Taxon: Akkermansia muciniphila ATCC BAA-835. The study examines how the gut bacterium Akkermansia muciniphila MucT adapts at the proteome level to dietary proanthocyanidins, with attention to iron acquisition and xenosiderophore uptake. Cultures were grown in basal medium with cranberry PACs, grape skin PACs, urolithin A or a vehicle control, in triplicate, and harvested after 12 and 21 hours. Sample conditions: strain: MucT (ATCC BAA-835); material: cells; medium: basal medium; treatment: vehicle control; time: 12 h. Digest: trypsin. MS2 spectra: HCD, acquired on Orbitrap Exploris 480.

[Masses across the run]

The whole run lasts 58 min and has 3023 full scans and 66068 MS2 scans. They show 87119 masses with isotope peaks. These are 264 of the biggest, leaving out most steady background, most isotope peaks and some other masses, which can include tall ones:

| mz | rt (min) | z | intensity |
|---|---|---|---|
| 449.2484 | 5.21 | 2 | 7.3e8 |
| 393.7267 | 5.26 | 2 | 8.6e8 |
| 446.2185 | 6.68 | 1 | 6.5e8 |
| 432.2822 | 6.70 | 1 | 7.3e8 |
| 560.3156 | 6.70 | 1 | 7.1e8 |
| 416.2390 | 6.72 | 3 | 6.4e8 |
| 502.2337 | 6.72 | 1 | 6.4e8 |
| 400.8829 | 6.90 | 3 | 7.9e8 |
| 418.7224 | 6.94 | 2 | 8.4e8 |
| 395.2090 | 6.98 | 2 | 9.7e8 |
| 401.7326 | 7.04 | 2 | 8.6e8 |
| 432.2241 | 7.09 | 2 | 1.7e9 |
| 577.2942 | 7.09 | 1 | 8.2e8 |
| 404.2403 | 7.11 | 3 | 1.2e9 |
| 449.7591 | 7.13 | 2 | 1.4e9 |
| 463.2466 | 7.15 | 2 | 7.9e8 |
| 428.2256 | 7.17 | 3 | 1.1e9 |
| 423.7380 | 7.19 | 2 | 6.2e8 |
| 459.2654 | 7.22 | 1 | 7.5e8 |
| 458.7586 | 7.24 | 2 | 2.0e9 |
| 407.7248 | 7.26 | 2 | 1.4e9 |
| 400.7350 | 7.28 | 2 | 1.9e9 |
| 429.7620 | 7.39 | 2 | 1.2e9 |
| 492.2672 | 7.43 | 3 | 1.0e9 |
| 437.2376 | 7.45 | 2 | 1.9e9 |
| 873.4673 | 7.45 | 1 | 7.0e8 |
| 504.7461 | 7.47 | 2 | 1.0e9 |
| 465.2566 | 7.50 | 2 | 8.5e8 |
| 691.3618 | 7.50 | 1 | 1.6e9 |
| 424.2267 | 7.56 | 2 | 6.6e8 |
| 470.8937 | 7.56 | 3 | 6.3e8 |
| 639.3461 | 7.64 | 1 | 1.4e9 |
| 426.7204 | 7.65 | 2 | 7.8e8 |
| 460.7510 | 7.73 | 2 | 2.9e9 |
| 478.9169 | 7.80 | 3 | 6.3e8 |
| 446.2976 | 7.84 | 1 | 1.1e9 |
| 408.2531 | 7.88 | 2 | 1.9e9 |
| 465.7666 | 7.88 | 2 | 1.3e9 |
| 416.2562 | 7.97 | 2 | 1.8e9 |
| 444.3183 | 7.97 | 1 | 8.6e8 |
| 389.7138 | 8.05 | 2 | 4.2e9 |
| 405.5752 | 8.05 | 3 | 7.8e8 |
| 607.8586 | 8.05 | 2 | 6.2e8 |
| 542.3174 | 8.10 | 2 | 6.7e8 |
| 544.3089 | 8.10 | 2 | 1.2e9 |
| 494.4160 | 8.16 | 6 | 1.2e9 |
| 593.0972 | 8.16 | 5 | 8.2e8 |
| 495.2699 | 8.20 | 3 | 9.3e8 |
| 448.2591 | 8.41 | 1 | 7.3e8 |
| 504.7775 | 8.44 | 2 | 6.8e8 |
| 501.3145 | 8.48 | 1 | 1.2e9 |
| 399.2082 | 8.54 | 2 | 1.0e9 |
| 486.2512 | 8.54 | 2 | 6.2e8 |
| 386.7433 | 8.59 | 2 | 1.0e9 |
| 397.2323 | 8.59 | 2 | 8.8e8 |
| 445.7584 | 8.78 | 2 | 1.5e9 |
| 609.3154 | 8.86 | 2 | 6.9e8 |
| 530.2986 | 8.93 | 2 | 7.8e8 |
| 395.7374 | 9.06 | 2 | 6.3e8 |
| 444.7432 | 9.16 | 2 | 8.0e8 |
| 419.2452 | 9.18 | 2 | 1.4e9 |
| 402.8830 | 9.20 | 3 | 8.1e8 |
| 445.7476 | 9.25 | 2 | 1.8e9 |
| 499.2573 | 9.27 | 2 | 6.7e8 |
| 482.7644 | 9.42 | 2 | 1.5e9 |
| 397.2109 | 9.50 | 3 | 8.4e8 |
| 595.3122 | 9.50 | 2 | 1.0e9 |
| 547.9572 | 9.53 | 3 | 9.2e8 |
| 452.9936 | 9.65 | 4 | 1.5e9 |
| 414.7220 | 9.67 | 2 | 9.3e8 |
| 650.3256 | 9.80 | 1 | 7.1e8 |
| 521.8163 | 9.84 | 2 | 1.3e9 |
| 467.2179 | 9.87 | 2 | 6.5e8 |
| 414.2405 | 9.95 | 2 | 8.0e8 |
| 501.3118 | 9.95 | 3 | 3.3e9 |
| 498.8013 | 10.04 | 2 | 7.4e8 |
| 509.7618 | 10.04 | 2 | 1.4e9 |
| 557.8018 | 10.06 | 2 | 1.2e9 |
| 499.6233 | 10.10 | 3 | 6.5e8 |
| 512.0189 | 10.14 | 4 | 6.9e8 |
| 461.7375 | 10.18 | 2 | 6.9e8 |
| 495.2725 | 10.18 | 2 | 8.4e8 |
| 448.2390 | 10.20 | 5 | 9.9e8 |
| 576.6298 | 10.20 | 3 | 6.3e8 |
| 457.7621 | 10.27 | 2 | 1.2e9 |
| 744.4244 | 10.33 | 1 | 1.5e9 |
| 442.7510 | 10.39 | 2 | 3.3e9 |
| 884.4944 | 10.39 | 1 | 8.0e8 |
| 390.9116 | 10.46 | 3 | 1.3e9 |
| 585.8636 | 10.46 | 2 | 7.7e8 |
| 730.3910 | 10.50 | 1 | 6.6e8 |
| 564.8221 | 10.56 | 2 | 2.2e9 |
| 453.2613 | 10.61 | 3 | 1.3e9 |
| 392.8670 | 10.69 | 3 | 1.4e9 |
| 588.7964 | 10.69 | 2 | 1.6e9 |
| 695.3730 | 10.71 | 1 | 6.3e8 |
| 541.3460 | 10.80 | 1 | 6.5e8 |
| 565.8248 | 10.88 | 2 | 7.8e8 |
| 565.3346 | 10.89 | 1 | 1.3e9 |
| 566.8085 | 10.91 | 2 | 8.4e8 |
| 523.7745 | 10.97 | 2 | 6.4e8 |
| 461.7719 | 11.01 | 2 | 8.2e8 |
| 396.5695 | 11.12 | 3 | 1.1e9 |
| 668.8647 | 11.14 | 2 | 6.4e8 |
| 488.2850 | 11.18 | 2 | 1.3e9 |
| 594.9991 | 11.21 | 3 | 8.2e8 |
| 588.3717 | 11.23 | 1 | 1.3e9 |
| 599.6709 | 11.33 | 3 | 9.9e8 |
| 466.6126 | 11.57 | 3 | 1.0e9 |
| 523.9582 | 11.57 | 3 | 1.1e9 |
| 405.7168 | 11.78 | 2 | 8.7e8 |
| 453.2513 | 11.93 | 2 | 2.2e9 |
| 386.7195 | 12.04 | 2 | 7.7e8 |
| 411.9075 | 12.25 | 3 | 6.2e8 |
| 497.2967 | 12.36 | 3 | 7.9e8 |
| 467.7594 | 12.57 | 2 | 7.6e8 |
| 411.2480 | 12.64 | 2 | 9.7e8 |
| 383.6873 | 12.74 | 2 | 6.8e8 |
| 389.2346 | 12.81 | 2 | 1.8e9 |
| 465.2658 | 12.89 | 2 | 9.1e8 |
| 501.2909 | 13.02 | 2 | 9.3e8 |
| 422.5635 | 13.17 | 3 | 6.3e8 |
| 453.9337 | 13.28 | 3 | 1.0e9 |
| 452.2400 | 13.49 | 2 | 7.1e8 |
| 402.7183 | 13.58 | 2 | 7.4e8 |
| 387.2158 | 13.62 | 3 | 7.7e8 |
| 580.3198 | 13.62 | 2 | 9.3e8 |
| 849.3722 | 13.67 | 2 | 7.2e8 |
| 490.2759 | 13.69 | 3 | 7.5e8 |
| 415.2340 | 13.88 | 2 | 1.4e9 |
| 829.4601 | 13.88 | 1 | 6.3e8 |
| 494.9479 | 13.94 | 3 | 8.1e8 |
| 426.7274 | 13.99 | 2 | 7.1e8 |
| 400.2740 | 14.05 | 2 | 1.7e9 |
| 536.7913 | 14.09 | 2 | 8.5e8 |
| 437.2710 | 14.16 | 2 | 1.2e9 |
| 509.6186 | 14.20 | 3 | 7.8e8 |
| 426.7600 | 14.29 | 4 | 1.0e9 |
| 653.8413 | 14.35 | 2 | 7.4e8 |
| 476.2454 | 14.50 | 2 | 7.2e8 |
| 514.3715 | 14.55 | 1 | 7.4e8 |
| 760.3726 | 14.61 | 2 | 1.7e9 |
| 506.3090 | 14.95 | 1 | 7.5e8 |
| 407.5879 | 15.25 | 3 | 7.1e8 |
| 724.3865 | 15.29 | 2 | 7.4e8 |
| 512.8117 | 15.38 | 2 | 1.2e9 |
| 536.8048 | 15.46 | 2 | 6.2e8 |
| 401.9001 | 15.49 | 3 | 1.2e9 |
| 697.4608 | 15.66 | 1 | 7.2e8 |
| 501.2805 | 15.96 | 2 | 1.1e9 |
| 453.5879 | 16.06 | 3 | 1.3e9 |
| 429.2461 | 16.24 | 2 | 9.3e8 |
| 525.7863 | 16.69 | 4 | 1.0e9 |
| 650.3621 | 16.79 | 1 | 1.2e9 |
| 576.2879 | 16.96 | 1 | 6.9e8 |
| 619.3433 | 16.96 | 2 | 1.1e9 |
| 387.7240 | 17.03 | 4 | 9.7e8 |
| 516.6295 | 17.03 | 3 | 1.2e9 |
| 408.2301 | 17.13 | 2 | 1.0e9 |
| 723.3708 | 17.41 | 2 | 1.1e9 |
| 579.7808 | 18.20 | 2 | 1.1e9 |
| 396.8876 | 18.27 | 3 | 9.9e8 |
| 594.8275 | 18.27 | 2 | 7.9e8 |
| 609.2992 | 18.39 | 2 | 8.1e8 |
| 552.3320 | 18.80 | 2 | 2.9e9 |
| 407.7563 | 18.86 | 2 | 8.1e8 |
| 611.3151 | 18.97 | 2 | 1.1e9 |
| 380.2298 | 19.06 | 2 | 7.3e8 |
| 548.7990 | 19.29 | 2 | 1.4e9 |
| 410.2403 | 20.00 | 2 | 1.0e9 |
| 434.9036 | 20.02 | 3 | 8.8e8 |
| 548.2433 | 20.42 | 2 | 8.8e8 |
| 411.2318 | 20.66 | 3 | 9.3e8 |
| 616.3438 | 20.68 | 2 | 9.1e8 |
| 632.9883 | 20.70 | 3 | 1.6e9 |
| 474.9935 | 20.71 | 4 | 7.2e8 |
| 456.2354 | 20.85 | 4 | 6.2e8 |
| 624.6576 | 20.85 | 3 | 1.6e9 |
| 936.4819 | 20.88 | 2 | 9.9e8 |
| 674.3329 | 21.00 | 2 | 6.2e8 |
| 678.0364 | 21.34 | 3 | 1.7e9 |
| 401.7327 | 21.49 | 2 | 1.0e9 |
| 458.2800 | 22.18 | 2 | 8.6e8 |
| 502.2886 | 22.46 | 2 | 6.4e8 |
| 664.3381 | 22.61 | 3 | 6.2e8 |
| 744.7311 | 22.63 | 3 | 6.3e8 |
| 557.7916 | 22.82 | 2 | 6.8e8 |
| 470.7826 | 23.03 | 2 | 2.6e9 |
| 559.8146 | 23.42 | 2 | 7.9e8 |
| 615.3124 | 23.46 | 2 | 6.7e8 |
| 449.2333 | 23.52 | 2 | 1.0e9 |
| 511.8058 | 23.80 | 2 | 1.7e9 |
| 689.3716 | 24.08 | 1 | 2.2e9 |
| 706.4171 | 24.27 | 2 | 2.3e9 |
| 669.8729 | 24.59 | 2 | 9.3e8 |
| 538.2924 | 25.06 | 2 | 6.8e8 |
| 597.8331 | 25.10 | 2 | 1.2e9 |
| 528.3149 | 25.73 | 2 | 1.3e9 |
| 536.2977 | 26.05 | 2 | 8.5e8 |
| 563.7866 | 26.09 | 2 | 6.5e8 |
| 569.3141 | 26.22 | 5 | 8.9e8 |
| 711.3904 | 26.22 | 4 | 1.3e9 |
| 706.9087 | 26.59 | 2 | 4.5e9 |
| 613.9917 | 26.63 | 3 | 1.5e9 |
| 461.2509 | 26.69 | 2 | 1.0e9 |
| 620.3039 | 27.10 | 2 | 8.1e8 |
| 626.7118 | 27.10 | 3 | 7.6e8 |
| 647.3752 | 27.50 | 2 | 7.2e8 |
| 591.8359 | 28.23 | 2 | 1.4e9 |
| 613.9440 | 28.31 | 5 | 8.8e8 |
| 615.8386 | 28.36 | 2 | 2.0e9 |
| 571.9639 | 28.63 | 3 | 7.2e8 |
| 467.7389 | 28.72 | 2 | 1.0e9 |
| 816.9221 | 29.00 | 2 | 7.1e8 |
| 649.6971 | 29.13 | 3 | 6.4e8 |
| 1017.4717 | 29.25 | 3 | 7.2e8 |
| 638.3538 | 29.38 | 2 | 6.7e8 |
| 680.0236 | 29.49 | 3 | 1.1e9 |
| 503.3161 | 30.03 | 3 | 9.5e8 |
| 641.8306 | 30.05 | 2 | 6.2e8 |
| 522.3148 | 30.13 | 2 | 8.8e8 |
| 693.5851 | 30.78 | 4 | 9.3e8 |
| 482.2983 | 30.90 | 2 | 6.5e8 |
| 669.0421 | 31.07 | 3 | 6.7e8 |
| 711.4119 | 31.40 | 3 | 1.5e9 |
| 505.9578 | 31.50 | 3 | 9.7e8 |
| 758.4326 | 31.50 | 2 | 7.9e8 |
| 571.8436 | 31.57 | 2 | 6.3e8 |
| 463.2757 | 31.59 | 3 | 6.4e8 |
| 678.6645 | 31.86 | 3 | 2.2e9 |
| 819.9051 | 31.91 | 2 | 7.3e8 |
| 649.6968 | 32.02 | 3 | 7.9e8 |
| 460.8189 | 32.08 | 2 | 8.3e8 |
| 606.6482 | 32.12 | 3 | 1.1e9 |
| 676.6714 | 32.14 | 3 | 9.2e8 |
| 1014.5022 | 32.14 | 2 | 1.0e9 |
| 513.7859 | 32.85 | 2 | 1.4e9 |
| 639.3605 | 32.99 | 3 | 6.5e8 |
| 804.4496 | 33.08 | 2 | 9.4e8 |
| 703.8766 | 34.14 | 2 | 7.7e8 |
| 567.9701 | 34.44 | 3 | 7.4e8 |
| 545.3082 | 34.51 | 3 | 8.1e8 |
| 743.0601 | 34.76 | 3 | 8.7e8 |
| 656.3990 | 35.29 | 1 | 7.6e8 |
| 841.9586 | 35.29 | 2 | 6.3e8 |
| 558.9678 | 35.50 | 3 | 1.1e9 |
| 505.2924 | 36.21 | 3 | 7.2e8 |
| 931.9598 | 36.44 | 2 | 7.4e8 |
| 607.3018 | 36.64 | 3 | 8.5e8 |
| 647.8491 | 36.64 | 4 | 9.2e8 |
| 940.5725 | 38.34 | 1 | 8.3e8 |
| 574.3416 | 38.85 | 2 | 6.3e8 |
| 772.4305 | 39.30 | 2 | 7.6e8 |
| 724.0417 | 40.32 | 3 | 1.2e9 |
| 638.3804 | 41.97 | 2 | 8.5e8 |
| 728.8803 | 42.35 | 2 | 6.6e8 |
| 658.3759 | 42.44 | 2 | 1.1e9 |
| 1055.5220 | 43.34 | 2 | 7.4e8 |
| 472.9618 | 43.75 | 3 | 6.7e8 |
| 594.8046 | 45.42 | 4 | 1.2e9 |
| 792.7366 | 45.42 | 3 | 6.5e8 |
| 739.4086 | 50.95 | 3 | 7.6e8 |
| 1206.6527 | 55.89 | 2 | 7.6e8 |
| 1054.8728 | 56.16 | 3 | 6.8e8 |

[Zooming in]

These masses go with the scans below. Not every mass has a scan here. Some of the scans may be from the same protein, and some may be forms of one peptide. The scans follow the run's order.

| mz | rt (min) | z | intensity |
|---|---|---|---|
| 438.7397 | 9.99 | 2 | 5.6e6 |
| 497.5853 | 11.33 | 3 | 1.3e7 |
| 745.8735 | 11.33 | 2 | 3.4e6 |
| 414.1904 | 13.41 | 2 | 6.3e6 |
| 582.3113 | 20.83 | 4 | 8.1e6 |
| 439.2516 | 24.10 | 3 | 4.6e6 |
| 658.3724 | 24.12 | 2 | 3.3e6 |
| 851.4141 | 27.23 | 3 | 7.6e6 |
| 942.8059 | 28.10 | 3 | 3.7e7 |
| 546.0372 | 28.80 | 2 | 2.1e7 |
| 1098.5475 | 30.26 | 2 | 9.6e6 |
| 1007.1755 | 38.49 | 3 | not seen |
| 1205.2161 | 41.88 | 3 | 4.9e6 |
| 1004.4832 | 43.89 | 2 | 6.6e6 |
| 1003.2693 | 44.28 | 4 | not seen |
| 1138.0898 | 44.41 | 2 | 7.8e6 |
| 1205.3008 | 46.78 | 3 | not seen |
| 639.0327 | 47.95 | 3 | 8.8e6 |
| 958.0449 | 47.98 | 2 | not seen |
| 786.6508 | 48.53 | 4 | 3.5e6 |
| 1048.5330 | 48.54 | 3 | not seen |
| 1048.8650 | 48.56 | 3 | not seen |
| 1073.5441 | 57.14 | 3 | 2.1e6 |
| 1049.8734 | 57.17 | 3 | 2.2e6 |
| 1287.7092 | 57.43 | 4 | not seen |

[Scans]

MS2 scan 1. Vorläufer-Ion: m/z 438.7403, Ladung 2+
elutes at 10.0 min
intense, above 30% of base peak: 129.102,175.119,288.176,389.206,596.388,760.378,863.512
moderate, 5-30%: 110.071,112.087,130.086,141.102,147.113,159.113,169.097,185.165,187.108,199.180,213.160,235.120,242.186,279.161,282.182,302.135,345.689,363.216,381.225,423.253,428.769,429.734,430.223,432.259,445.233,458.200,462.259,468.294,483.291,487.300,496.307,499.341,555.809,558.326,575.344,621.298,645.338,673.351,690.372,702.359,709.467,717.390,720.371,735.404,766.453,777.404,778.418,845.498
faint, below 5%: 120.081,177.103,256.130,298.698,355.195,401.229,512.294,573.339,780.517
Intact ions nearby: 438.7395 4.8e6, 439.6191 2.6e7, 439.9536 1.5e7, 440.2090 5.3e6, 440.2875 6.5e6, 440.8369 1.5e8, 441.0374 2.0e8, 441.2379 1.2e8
Marked peaks:
m/z 175.12: y1
m/z 462.26: y3
m/z 575.34: y4
m/z 288.18: y4²⁺
m/z 690.37: y5
m/z 345.69: y5²⁺
m/z 777.40: y6
m/z 389.21: y6²⁺
m/z 187.11: b2
m/z 302.14: b3
m/z 702.36: b6
m/z 445.23: y3-NH3
m/z 673.35: y5-NH3
m/z 760.38: y6-NH3
m/z 169.10: b2-H2O
m/z 159.11: a2
m/z 429.73: precursor-H2O²⁺
m/z 430.22: precursor-NH3²⁺
m/z 112.09: immonium R-NH3
Peptide: VSDIMRR
Conf.: 99%

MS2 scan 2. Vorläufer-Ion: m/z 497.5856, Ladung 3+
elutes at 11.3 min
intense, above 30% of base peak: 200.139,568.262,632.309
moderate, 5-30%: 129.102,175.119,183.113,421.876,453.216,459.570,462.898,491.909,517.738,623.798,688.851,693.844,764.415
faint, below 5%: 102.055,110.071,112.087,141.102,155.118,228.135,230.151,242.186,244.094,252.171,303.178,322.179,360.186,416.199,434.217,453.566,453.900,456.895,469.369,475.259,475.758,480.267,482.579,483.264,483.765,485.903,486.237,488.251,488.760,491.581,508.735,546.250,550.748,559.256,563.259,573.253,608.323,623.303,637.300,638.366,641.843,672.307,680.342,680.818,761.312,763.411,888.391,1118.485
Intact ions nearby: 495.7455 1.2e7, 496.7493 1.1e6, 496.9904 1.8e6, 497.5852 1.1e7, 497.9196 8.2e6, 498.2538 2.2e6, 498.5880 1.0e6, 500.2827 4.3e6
Marked peaks:
m/z 175.12: y1
m/z 303.18: y3
m/z 434.22: y4
m/z 563.26: y5
m/z 360.19: y6²⁺
m/z 453.22: y8²⁺
m/z 517.74: y9²⁺
m/z 568.26: y10²⁺
m/z 632.31: y11²⁺
m/z 421.88: y11³⁺
m/z 688.85: y12²⁺
m/z 459.57: y12³⁺
m/z 228.14: b2
m/z 888.39: y8-NH3
m/z 508.74: y9-H2O²⁺
m/z 1118.49: y10-NH3
m/z 559.26: y10-H2O²⁺
m/z 623.30: y11-H2O²⁺
m/z 623.80: y11-NH3²⁺
m/z 680.34: y12-NH3²⁺
m/z 200.14: a2
m/z 491.58: precursor-H2O³⁺
m/z 491.91: precursor-NH3³⁺
m/z 230.15: int(KT)
m/z 242.19: int(LK)
m/z 102.06: immonium E
m/z 112.09: immonium R-NH3
Peptide: NLKTEGEREMAGR
Conf.: 99%

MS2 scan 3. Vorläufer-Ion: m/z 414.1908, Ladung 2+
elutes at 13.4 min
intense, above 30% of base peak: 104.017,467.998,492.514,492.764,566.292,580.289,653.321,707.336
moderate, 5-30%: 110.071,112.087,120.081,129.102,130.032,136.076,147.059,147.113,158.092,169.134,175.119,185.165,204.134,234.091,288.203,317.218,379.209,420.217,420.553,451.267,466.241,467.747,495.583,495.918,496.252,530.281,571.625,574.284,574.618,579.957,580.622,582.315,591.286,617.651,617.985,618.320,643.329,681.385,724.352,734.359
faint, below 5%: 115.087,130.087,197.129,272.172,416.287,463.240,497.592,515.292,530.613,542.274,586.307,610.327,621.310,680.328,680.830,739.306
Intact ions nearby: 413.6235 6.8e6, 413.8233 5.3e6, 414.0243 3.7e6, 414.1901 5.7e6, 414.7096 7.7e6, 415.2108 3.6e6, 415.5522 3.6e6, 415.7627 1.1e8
Marked peaks:
m/z 175.12: y1
m/z 724.35: y6
m/z 158.09: y1-NH3
m/z 707.34: y6-NH3
m/z 112.09: immonium R-NH3
m/z 136.08: immonium Y
Peptide: CTVYDAR
Conf.: 80%
Competing matches: something else, probability 20%

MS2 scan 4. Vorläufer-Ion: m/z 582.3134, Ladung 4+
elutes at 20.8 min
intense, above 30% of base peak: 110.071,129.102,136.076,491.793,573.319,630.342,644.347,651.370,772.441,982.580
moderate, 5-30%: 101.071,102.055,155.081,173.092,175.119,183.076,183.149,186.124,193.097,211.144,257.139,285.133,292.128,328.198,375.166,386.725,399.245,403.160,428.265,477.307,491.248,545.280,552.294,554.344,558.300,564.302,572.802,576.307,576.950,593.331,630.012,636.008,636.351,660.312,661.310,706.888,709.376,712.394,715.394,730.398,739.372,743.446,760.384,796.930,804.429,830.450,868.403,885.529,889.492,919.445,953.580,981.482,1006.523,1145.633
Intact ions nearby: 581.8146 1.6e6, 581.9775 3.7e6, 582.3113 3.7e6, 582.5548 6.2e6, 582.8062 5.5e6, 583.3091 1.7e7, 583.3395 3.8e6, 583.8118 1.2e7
Marked peaks: no ion series assigned
Peptide: unknown
A peptide near this m/z would explain some peaks: EAGYQGKYQGVYPIKVNQQR, 4+, precursor 582.31. Ions: y1 175.12, y4 545.28, y5 644.35, y6 772.44, y7 885.53, y8 982.58

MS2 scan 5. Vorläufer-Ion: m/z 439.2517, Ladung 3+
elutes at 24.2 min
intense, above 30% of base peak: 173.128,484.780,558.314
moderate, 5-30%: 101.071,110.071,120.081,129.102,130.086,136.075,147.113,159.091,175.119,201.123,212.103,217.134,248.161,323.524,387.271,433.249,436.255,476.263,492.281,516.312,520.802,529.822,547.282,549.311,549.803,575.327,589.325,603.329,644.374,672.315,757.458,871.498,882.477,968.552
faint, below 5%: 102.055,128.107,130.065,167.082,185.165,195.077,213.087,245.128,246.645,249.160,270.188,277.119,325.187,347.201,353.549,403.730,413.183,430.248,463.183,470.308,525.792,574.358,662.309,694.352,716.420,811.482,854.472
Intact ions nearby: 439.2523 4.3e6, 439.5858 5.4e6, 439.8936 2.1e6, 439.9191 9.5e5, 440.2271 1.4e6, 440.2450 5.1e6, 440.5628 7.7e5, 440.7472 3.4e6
Marked peaks:
m/z 147.11: y1
m/z 248.16: y2
m/z 492.28: y4
m/z 246.65: y4²⁺
m/z 529.82: y9²⁺
m/z 353.55: y9³⁺
m/z 129.10: y1-H2O
m/z 130.09: y1-NH3
m/z 694.35: b6-NH3
m/z 403.73: b7-H2O²⁺
m/z 525.79: b9-H2O²⁺
m/z 101.07: a1
m/z 433.25: precursor-H2O³⁺
m/z 102.06: immonium E
m/z 120.08: immonium F
Peptide: QEPIRSLPFTK
Conf.: 90%

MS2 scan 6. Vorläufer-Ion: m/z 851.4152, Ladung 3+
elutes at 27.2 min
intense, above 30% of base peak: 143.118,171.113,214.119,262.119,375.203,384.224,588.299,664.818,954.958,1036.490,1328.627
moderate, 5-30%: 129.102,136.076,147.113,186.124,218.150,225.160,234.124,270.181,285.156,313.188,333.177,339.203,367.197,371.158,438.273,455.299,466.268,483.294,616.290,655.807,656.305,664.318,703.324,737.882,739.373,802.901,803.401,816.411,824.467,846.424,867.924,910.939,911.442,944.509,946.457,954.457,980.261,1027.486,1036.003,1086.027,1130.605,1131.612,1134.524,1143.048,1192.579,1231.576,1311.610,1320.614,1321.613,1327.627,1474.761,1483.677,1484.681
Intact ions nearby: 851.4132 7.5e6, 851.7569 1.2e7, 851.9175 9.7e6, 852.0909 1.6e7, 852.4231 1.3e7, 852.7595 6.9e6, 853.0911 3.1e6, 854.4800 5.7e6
Marked peaks: no ion series assigned
Peptide: unknown

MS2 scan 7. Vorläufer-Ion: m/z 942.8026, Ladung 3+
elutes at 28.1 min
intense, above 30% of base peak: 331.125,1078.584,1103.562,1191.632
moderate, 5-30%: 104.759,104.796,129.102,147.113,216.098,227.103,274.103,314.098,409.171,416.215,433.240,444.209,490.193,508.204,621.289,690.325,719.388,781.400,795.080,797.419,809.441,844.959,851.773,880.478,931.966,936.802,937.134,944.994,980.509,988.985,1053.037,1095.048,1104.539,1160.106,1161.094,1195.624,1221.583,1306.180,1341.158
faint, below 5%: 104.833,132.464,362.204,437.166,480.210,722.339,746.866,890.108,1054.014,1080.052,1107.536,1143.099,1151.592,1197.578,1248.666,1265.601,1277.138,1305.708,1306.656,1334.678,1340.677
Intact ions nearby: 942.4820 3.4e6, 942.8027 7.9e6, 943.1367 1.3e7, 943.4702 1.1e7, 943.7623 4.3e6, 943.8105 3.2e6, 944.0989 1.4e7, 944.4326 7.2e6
Marked peaks:
m/z 147.11: y1
m/z 362.20: y3
m/z 433.24: y4
m/z 1107.54: y10
m/z 1221.58: y11
m/z 1334.68: y12
m/z 781.40: y14²⁺
m/z 931.97: y17²⁺
m/z 988.99: y18²⁺
m/z 1053.04: y19²⁺
m/z 1103.56: y20²⁺
m/z 1160.11: y21²⁺
m/z 1195.62: y22²⁺
m/z 1277.14: y23²⁺
m/z 851.77: y23³⁺
m/z 890.11: y24³⁺
m/z 274.10: b3
m/z 437.17: b4
m/z 508.20: b5
m/z 621.29: b6
m/z 722.34: b7
m/z 1265.60: b12
m/z 690.33: b13²⁺
m/z 746.87: b14²⁺
m/z 1197.58: b22²⁺
m/z 129.10: y1-H2O
m/z 416.22: y4-NH3
m/z 1095.05: y20-NH3²⁺
m/z 1151.59: y21-NH3²⁺
m/z 490.19: b5-H2O
m/z 409.17: a4
m/z 480.21: a5
m/z 936.80: precursor-H2O³⁺
m/z 937.13: precursor-NH3³⁺
m/z 216.10: int(TN)
Peptide: TGDYAITKNSVDNLLNSTNRSEASQK
Conf.: 99%

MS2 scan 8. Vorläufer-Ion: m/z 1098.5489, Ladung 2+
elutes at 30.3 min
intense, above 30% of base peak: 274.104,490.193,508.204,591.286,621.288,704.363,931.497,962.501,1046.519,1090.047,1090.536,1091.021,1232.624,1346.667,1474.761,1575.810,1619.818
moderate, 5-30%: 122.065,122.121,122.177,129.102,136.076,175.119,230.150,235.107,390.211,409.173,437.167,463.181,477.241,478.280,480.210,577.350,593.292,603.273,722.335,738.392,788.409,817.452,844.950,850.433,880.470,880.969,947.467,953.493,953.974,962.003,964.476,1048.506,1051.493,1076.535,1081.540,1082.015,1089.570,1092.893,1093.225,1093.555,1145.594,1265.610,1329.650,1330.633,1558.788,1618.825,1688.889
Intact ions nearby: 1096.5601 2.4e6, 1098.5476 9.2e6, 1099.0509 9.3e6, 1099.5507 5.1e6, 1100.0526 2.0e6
Against scan 7, the neutral mass is about 630.30 Da lighter. Shared peaks include that scan's b3, b4, b5, b6, b7 and b12. Moved by the same mass, divided by the ion's charge: scan 7's y10 to 477.24 (y4 here), y11 to 591.29 (y5 here), y12 to 704.36 (y6 here), y20²⁺ to 788.41 (y14²⁺ here), y21²⁺ to 844.95 (y15²⁺ here).
Marked peaks:
m/z 175.12: y1
m/z 390.21: y3
m/z 477.24: y4
m/z 591.29: y5
m/z 704.36: y6
m/z 817.45: y7
m/z 931.50: y8
m/z 1046.52: y9
m/z 1145.59: y10
m/z 1232.62: y11
m/z 1346.67: y12
m/z 1474.76: y13
m/z 1575.81: y14
m/z 788.41: y14²⁺
m/z 1688.89: y15
m/z 844.95: y15²⁺
m/z 880.47: y16²⁺
m/z 962.00: y17²⁺
m/z 274.10: b3
m/z 437.17: b4
m/z 508.20: b5
m/z 621.29: b6
m/z 722.34: b7
m/z 850.43: b8
m/z 964.48: b9
m/z 1265.61: b12
m/z 1329.65: y12-NH3
m/z 1558.79: y14-NH3
m/z 953.49: y17-NH3²⁺
m/z 490.19: b5-H2O
m/z 603.27: b6-H2O
m/z 409.17: a4
m/z 480.21: a5
m/z 593.29: a6
m/z 1090.05: precursor-NH3²⁺
m/z 230.15: int(TK)
m/z 235.11: int(YA)
m/z 136.08: immonium Y
m/z 880.97: y16²⁺+i
m/z 962.50: y17²⁺+i
Peptide: TGDYAITKNSVDNLLNSTNR
Conf.: 99%

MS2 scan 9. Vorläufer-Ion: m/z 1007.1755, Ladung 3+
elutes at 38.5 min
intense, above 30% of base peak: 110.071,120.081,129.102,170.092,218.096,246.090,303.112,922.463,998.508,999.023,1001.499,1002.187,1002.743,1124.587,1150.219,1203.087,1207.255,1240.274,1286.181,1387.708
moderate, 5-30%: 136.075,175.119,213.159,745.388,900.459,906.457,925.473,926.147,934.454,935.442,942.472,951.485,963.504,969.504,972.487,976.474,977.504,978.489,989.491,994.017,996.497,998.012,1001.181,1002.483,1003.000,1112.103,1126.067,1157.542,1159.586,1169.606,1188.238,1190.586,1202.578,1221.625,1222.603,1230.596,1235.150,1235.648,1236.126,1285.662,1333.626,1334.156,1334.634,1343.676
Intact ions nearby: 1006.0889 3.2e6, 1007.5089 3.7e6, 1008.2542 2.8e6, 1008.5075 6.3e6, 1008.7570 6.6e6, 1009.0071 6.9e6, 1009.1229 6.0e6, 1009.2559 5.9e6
Marked peaks: no ion series assigned
Peptide: no peptide assigned

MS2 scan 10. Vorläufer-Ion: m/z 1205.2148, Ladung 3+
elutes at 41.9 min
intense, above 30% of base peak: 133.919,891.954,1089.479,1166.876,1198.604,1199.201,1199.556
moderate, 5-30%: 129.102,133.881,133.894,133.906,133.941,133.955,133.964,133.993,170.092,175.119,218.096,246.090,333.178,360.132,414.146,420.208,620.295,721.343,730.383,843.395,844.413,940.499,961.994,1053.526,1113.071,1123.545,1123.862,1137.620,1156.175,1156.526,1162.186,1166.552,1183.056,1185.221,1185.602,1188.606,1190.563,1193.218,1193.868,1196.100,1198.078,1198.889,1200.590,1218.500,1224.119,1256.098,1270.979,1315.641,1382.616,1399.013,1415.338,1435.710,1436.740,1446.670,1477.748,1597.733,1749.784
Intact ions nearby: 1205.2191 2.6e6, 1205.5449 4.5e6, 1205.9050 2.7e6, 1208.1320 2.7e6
Marked peaks: no ion series assigned
Peptide: no reliable match

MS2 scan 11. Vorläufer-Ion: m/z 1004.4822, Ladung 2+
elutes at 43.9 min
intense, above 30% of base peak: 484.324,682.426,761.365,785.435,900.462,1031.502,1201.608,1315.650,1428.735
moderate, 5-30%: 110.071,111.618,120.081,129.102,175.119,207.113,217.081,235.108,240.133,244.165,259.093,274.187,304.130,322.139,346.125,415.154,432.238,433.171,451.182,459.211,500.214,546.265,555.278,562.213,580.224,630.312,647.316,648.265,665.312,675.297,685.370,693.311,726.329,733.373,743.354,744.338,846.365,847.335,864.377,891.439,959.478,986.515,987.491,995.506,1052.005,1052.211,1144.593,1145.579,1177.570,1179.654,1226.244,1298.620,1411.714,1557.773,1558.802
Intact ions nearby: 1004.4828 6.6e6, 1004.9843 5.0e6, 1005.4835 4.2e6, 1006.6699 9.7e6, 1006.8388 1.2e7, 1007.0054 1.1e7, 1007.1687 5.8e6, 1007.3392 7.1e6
Marked peaks:
m/z 175.12: y1
m/z 274.19: y2
m/z 484.32: y4
m/z 682.43: y6
m/z 785.44: y7
m/z 900.46: y8
m/z 1031.50: y9
m/z 1144.59: y10
m/z 1201.61: y11
m/z 1315.65: y12
m/z 1428.74: y13
m/z 1557.77: y14
m/z 235.11: b2
m/z 322.14: b3
m/z 451.18: b4
m/z 580.22: b5
m/z 693.31: b6
m/z 864.38: b8
m/z 1298.62: y12-NH3
m/z 1411.71: y13-NH3
m/z 304.13: b3-H2O
m/z 433.17: b4-H2O
m/z 562.21: b5-H2O
m/z 675.30: b6-H2O
m/z 846.37: b8-H2O
m/z 207.11: a2
m/z 665.31: a6
m/z 217.08: int(SE)
m/z 259.09: int(EE)
m/z 346.13: int(SEE)
m/z 459.21: int(SEEL)
m/z 120.08: immonium F
Peptide: SFSEELNGLMDCPTPLVR
Conf.: 99%

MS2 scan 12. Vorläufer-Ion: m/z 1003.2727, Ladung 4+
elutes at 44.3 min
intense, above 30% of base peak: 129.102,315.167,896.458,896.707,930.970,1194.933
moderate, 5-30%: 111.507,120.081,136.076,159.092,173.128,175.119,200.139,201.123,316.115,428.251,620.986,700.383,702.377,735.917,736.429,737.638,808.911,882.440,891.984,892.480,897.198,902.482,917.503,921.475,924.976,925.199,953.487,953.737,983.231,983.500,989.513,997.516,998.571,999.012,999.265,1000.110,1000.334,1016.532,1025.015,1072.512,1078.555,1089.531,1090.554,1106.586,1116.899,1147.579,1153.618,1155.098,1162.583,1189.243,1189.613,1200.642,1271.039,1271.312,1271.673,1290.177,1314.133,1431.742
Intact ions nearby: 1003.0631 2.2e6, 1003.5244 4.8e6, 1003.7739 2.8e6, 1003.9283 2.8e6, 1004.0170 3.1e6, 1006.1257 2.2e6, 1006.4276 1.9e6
Marked peaks: no ion series assigned
Peptide: no reliable match

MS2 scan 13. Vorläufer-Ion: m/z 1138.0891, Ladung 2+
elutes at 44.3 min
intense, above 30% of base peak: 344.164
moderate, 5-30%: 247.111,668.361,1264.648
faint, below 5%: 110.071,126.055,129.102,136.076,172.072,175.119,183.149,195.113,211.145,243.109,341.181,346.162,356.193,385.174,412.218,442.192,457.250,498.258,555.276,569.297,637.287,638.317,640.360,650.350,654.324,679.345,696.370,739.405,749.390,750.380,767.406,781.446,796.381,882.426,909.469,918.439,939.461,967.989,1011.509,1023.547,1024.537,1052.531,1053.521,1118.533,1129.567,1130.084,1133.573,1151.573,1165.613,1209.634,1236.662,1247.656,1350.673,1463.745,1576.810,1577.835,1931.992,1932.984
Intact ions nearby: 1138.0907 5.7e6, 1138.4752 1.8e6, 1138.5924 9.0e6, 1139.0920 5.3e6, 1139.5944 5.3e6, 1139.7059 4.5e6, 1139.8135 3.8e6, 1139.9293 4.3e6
Marked peaks:
m/z 247.11: y2
m/z 344.16: y3
m/z 457.25: y4
m/z 1011.51: y10
m/z 172.07: b2
m/z 243.11: b3
m/z 356.19: b4
m/z 696.37: b8
m/z 767.41: b9
m/z 1151.57: b13
m/z 1264.65: b14
m/z 1931.99: b21
m/z 679.35: b8-NH3
m/z 749.39: b9-H2O
m/z 750.38: b9-NH3
m/z 1236.66: a14
m/z 1129.57: precursor-NH3²⁺
m/z 183.15: int(LP-CO)
m/z 195.11: int(PP)
m/z 211.15: int(LP)
m/z 341.18: int(PTAA)
m/z 385.17: int(APES)
m/z 412.22: int(PTAAA)
m/z 442.19: int(PASEG)
m/z 498.26: int(PESAL)
m/z 555.28: int(PASEGL)
m/z 1932.98: b21+i
Peptide: GNALPTAAAPESALPASEGLLPPM
Conf.: 90%

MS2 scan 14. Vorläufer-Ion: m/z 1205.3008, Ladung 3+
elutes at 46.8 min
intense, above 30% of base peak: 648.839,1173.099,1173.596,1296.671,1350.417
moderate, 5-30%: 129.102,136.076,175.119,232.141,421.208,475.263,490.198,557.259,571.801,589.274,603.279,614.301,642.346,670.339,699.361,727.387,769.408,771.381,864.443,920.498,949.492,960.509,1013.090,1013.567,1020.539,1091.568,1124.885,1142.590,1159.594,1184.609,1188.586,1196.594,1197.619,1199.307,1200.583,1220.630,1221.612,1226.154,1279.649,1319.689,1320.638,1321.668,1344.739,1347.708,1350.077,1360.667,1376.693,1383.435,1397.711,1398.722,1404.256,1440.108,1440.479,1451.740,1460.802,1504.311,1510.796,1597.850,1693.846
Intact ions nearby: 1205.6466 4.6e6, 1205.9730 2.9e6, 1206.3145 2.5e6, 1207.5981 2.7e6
Marked peaks:
m/z 175.12: y1
m/z 232.14: y2
m/z 475.26: y4
m/z 1142.59: y10
m/z 571.80: y10²⁺
m/z 1296.67: y12
m/z 648.84: y12²⁺
m/z 1397.71: y13
m/z 699.36: y13²⁺
m/z 1510.80: y14
m/z 1226.15: y23²⁺
m/z 1347.71: y26²⁺
m/z 1404.26: y27²⁺
m/z 1460.80: y28²⁺
m/z 1504.31: y29²⁺
m/z 421.21: b4
m/z 920.50: b8
m/z 1376.69: b13
m/z 1159.59: b22²⁺
m/z 1279.65: y12-NH3
m/z 589.27: b5-H2O
m/z 129.10: a2
m/z 1199.31: precursor-H2O³⁺
m/z 136.08: immonium Y
m/z 1398.72: y13+i
Peptide: GVYTWSLLGADGRPYAPSLVLTPGPGWVLDKDGR
Conf.: 90%

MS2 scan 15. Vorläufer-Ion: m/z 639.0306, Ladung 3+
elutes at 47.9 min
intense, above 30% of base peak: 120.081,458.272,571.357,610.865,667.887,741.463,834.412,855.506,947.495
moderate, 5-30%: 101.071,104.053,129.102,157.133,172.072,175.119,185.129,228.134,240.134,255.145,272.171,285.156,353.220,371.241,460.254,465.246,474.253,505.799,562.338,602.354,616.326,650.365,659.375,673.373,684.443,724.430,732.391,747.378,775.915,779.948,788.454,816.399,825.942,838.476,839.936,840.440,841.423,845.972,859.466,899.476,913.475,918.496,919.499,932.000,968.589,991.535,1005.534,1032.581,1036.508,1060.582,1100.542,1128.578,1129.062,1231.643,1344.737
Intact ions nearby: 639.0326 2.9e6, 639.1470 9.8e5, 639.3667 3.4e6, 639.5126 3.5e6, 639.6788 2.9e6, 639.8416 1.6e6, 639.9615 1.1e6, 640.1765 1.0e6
Marked peaks:
m/z 175.12: y1
m/z 272.17: y2
m/z 371.24: y3
m/z 458.27: y4
m/z 571.36: y5
m/z 684.44: y6
m/z 741.46: y7
m/z 855.51: y8
m/z 968.59: y9
m/z 747.38: b7
m/z 834.41: b8
m/z 947.50: b9
m/z 474.25: b9²⁺
m/z 1060.58: b10
m/z 1231.64: b12
m/z 616.33: b12²⁺
m/z 1344.74: b13
m/z 255.15: y2-NH3
m/z 724.43: y7-NH3
m/z 838.48: y8-NH3
m/z 240.13: b3-H2O
m/z 816.40: b8-H2O
m/z 465.25: b9-H2O²⁺
m/z 919.50: a9
m/z 1032.58: a10
m/z 172.07: int(NG)
m/z 228.13: int(LN)
m/z 285.16: int(LNG)
m/z 120.08: immonium F
Peptide: ASVDRAFSLLNGLLSVPR
Conf.: 99%

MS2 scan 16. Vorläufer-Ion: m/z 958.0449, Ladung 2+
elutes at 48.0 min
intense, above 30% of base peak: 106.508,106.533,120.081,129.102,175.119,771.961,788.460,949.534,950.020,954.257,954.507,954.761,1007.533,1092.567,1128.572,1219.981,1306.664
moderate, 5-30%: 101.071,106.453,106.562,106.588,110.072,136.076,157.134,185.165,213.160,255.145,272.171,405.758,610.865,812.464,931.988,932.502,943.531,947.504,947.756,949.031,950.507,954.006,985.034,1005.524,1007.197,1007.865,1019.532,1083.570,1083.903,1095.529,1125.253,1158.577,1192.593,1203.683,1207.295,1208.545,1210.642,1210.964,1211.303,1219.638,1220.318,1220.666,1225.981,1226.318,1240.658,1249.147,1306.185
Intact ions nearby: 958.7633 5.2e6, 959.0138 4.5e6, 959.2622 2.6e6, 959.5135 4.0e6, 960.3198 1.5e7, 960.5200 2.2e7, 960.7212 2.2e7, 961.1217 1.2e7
The same neutral mass as scan 15, in a different charge state and at about the same time. The peaks in common include scan 15's b9, y1 and y2.
Marked peaks:
m/z 175.12: y1
m/z 272.17: y2
m/z 771.96: y14²⁺
m/z 947.50: b9
m/z 255.15: y2-NH3
m/z 949.03: precursor-H2O²⁺
m/z 949.53: precursor-NH3²⁺
m/z 120.08: immonium F
Peptide: ASVDRAFSLLNGLLSVPR
Conf.: 60%
Competing matches: something else, probability 40%

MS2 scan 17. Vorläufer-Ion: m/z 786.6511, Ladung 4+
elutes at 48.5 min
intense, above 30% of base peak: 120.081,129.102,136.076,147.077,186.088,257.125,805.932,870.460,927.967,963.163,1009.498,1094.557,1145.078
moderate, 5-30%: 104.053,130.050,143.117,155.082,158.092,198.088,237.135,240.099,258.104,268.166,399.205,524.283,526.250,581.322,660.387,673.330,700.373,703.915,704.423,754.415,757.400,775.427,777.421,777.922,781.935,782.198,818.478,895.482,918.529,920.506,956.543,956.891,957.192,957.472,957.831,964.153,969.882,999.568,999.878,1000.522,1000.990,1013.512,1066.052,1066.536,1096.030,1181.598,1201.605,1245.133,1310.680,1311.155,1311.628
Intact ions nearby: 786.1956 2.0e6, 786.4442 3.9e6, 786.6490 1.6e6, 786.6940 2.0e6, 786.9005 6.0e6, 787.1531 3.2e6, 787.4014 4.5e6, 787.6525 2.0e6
Marked peaks:
m/z 777.42: y13²⁺
m/z 805.93: y14²⁺
m/z 870.46: y15²⁺
m/z 927.97: y16²⁺
m/z 1009.50: y17²⁺
m/z 673.33: y17³⁺
m/z 1066.05: y18²⁺
m/z 1094.56: y19²⁺
m/z 1145.08: y20²⁺
m/z 1201.61: y21²⁺
m/z 1245.13: y22²⁺
m/z 963.16: y26³⁺
m/z 186.09: b2
m/z 257.13: b3
m/z 524.28: b6
m/z 1013.51: b11
m/z 129.10: y1-H2O
m/z 1000.99: y17-NH3²⁺
m/z 240.10: b3-NH3
m/z 158.09: a2
m/z 155.08: int(PG)
m/z 268.17: int(PGI)
m/z 399.21: int(PGIM)
m/z 104.05: immonium M
m/z 120.08: immonium F
m/z 136.08: immonium Y
m/z 777.92: y13²⁺+i
Peptide: NAAPGIMSLTGIYDEGSFQMLMRGLSQKK
Conf.: 90%

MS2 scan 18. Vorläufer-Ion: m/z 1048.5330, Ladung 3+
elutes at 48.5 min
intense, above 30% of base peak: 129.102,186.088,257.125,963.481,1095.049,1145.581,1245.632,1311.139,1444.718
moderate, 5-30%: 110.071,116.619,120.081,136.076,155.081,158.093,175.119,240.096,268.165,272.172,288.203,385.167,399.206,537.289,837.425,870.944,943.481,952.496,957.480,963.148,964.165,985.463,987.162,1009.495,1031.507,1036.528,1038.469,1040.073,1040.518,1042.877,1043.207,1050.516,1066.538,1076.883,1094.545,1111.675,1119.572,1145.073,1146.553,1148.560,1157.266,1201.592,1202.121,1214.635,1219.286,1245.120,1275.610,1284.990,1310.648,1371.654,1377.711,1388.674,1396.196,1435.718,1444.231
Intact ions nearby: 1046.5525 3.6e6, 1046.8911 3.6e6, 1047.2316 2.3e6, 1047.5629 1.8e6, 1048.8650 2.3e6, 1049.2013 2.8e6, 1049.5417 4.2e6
The same neutral mass as scan 17, at another charge and at about the same time. The peaks in common include scan 17's b2, b3, y17²⁺, y19²⁺, y20²⁺ and y22²⁺.
Marked peaks:
m/z 1009.50: y17²⁺
m/z 1094.55: y19²⁺
m/z 1145.07: y20²⁺
m/z 1245.12: y22²⁺
m/z 1310.65: y23²⁺
m/z 1444.23: y26²⁺
m/z 186.09: b2
m/z 257.13: b3
m/z 129.10: y1-H2O
m/z 1435.72: y26-NH3²⁺
m/z 240.10: b3-NH3
m/z 837.43: b9-H2O
m/z 158.09: a2
m/z 268.17: int(PGI)
m/z 399.21: int(PGIM)
m/z 120.08: immonium F
m/z 136.08: immonium Y
m/z 1095.05: y19²⁺+i
Peptide: NAAPGIMSLTGIYDEGSFQMLMRGLSQKK
Conf.: 90%

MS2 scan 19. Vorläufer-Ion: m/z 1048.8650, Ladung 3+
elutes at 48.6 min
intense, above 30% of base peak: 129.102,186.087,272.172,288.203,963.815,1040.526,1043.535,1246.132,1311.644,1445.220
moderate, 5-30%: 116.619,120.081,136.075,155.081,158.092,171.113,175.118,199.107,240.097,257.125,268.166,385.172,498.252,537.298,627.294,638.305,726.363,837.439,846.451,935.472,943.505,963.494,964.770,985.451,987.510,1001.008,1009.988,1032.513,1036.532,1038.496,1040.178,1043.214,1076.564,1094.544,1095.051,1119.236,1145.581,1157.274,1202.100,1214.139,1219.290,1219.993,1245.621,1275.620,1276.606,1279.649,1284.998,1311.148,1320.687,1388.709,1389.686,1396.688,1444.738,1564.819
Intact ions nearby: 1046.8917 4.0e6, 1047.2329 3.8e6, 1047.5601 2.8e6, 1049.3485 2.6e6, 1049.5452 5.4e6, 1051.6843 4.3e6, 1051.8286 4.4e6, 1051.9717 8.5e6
Marked peaks:
m/z 1320.69: y11
m/z 1009.99: y17²⁺
m/z 1095.05: y19²⁺
m/z 1145.58: y20²⁺
m/z 1202.10: y21²⁺
m/z 1245.62: y22²⁺
m/z 1311.15: y23²⁺
m/z 1444.74: y26²⁺
m/z 186.09: b2
m/z 257.13: b3
m/z 129.10: y1-H2O
m/z 240.10: b3-NH3
m/z 638.31: b7-NH3
m/z 837.44: b9-H2O
m/z 158.09: a2
m/z 268.17: int(PGI)
m/z 120.08: immonium F
m/z 136.08: immonium Y
m/z 1246.13: y22²⁺+i
Peptide: NAAPGIMSLTGIYDEGSFQ[Deamidated]MLMRGLSQKK
Conf.: 45%
Competing matches: NAAPGIMSLTGIYDEGSFQMLMRGLSQ[Deamidated]KK, probability 30%; something else, probability 25%
Same sequence; the site is what is uncertain.

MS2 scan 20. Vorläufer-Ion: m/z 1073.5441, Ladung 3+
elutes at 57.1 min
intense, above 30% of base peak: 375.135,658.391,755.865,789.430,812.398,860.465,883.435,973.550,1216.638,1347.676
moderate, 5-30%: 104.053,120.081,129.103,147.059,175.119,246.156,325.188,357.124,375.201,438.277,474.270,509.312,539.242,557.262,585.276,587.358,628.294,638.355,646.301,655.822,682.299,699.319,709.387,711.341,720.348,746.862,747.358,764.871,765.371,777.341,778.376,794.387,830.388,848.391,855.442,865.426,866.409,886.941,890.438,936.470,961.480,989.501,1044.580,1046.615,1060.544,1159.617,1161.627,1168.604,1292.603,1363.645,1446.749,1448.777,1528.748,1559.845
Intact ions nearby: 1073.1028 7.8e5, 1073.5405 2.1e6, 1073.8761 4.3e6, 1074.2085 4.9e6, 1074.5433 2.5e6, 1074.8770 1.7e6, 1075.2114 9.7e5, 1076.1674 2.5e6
Marked peaks:
m/z 175.12: y1
m/z 246.16: y2
m/z 375.20: y3
m/z 474.27: y4
m/z 587.36: y5
m/z 658.39: y6
m/z 789.43: y7
m/z 860.47: y8
m/z 973.55: y9
m/z 1044.58: y10
m/z 1159.62: y11
m/z 1216.64: y12
m/z 1347.68: y13
m/z 1446.75: y14
m/z 1559.85: y15
m/z 1168.60: y23²⁺
m/z 375.14: b3
m/z 585.28: b5
m/z 699.32: b6
m/z 812.40: b7
m/z 883.44: b8
m/z 1528.75: b15
m/z 1060.54: y21-H2O²⁺
m/z 357.12: b3-H2O
m/z 682.30: b6-NH3
m/z 794.39: b7-H2O
m/z 865.43: b8-H2O
m/z 866.41: b8-NH3
m/z 855.44: a8
m/z 325.19: int(PLN)
m/z 509.31: int(PLNLA)
m/z 104.05: immonium M
Peptide: EAC[Propionamide]PLNLAPTSSTTAMLVMGDALAMALVEAR
Conf.: 70%
Competing matches: something else, probability 30%

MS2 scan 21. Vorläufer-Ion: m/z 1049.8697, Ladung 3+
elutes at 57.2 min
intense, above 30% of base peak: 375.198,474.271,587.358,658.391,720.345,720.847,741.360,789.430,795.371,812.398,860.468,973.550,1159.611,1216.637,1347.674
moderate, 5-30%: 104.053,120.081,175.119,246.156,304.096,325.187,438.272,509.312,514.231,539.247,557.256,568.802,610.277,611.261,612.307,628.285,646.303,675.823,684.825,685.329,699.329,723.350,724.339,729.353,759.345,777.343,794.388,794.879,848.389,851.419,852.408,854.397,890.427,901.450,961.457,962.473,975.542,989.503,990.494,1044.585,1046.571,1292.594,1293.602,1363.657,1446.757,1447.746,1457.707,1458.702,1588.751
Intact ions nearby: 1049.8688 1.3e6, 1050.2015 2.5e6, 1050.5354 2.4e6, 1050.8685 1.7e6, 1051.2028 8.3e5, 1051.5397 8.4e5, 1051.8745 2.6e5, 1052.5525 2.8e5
Marked peaks:
m/z 175.12: y1
m/z 246.16: y2
m/z 375.20: y3
m/z 474.27: y4
m/z 587.36: y5
m/z 658.39: y6
m/z 789.43: y7
m/z 860.47: y8
m/z 973.55: y9
m/z 1044.59: y10
m/z 1159.61: y11
m/z 1216.64: y12
m/z 1347.67: y13
m/z 1446.76: y14
m/z 304.10: b3
m/z 514.23: b5
m/z 628.29: b6
m/z 741.36: b7
m/z 812.40: b8
m/z 1457.71: b15
m/z 1588.75: b16
m/z 610.28: b6-H2O
m/z 611.26: b6-NH3
m/z 723.35: b7-H2O
m/z 724.34: b7-NH3
m/z 794.39: b8-H2O
m/z 795.37: b8-NH3
m/z 325.19: int(PLN)
m/z 438.27: int(PLNL)
m/z 509.31: int(PLNLA)
m/z 104.05: immonium M
m/z 1458.70: b15+i
Peptide: EACPLNLAPTSSTTAMLVMGDALAMALVEAR
Conf.: 90%

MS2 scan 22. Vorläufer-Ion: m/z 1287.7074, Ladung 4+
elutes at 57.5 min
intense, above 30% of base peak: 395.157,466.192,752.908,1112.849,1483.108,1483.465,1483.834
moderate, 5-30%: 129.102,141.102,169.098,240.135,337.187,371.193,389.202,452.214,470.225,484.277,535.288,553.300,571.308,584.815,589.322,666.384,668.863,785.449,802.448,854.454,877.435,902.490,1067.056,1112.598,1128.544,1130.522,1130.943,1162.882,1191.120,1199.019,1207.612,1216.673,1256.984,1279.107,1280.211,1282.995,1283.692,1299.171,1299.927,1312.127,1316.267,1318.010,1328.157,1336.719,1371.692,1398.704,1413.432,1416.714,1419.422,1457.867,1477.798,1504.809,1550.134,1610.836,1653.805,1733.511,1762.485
Marked peaks: no ion series assigned
Peptide: no confident match

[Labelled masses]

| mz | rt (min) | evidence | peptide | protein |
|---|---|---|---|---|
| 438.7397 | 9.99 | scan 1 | VSDIMRR | KpsF/GutQ family protein (B2UNZ1) |
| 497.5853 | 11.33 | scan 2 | NLKTEGEREMAGR | ABC transporter permease (B2ULY2) |
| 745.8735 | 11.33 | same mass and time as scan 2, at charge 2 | NLKTEGEREMAGR | ABC transporter permease (B2ULY2) |
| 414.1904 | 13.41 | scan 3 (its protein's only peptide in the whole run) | CTVYDAR (uncertain) | Glycoside hydrolase family 42 N-terminal domain-containing protein (A0A6N2VRX5), if the peptide is right (rests on one peptide) |
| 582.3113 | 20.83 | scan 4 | no label | - |
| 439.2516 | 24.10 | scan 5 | QEPIRSLPFTK | Uncharacterized protein (B2UNR6) |
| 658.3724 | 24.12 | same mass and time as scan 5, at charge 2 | QEPIRSLPFTK | Uncharacterized protein (B2UNR6) |
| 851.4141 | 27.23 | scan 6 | no label | - |
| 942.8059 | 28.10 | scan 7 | TGDYAITKNSVDNLLNSTNRSEASQK | Type II and III secretion system protein (B2UR39) |
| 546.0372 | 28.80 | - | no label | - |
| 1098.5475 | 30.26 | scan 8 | TGDYAITKNSVDNLLNSTNR | Type II and III secretion system protein (B2UR39) |
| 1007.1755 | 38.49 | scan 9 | no label | - |
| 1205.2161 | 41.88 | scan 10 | no label | - |
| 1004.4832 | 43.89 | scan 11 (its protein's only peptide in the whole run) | SFSEELNGLMDCPTPLVR | Biotin and thiamin synthesis associated (B2UR58) (rests on one peptide) |
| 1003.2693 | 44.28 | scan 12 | no label | - |
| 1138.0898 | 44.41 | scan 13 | GNALPTAAAPESALPASEGLLPPM | Type II and III secretion system protein (B2UR39) |
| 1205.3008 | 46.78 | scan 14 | GVYTWSLLGADGRPYAPSLVLTPGPGWVLDKDGR | Uncharacterized protein (B2UNR6) |
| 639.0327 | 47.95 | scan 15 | ASVDRAFSLLNGLLSVPR | ABC transporter permease (B2ULY2) |
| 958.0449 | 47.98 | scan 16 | ASVDRAFSLLNGLLSVPR (uncertain) | ABC transporter permease (B2ULY2), if the peptide is right |
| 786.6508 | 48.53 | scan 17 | NAAPGIMSLTGIYDEGSFQMLMRGLSQKK | Type II and III secretion system protein (B2UR39) |
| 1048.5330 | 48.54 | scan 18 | NAAPGIMSLTGIYDEGSFQMLMRGLSQKK | Type II and III secretion system protein (B2UR39) |
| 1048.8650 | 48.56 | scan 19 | NAAPGIMSLTGIYDEGSFQ[Deamidated]MLMRGLSQKK (only a guess) | Type II and III secretion system protein (B2UR39), if the peptide is right |
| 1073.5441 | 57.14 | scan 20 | EAC[Propionamide]PLNLAPTSSTTAMLVMGDALAMALVEAR (uncertain) | KpsF/GutQ family protein (B2UNZ1), if the peptide is right |
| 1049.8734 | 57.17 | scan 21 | EACPLNLAPTSSTTAMLVMGDALAMALVEAR | KpsF/GutQ family protein (B2UNZ1) |
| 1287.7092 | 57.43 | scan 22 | no label | - |

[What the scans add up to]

- Scans 1 and 21: 2 peptides of KpsF/GutQ family protein (Amuc_0523, B2UNZ1). These scans cover residues 146-176 and 200-206 of its 323 residues. Scan 20 may belong here too.
- Scans 2 and 15: 2 peptides of ABC transporter permease (Amuc_0182, B2ULY2). These scans cover residues 211-241 of its 541 residues. Scan 16 may belong here too.
- Scans 5 and 14: 2 peptides of Uncharacterized protein (Amuc_1969, B2UNR6). These scans cover residues 134-144 and 273-306 of its 471 residues.
- Scans 7, 8, 13, 17 and 18: 4 peptides of Type II and III secretion system protein (Amuc_1098, B2UR39). These scans cover residues 600-654 and 884-907 of its 907 residues. Scan 19 may belong here too.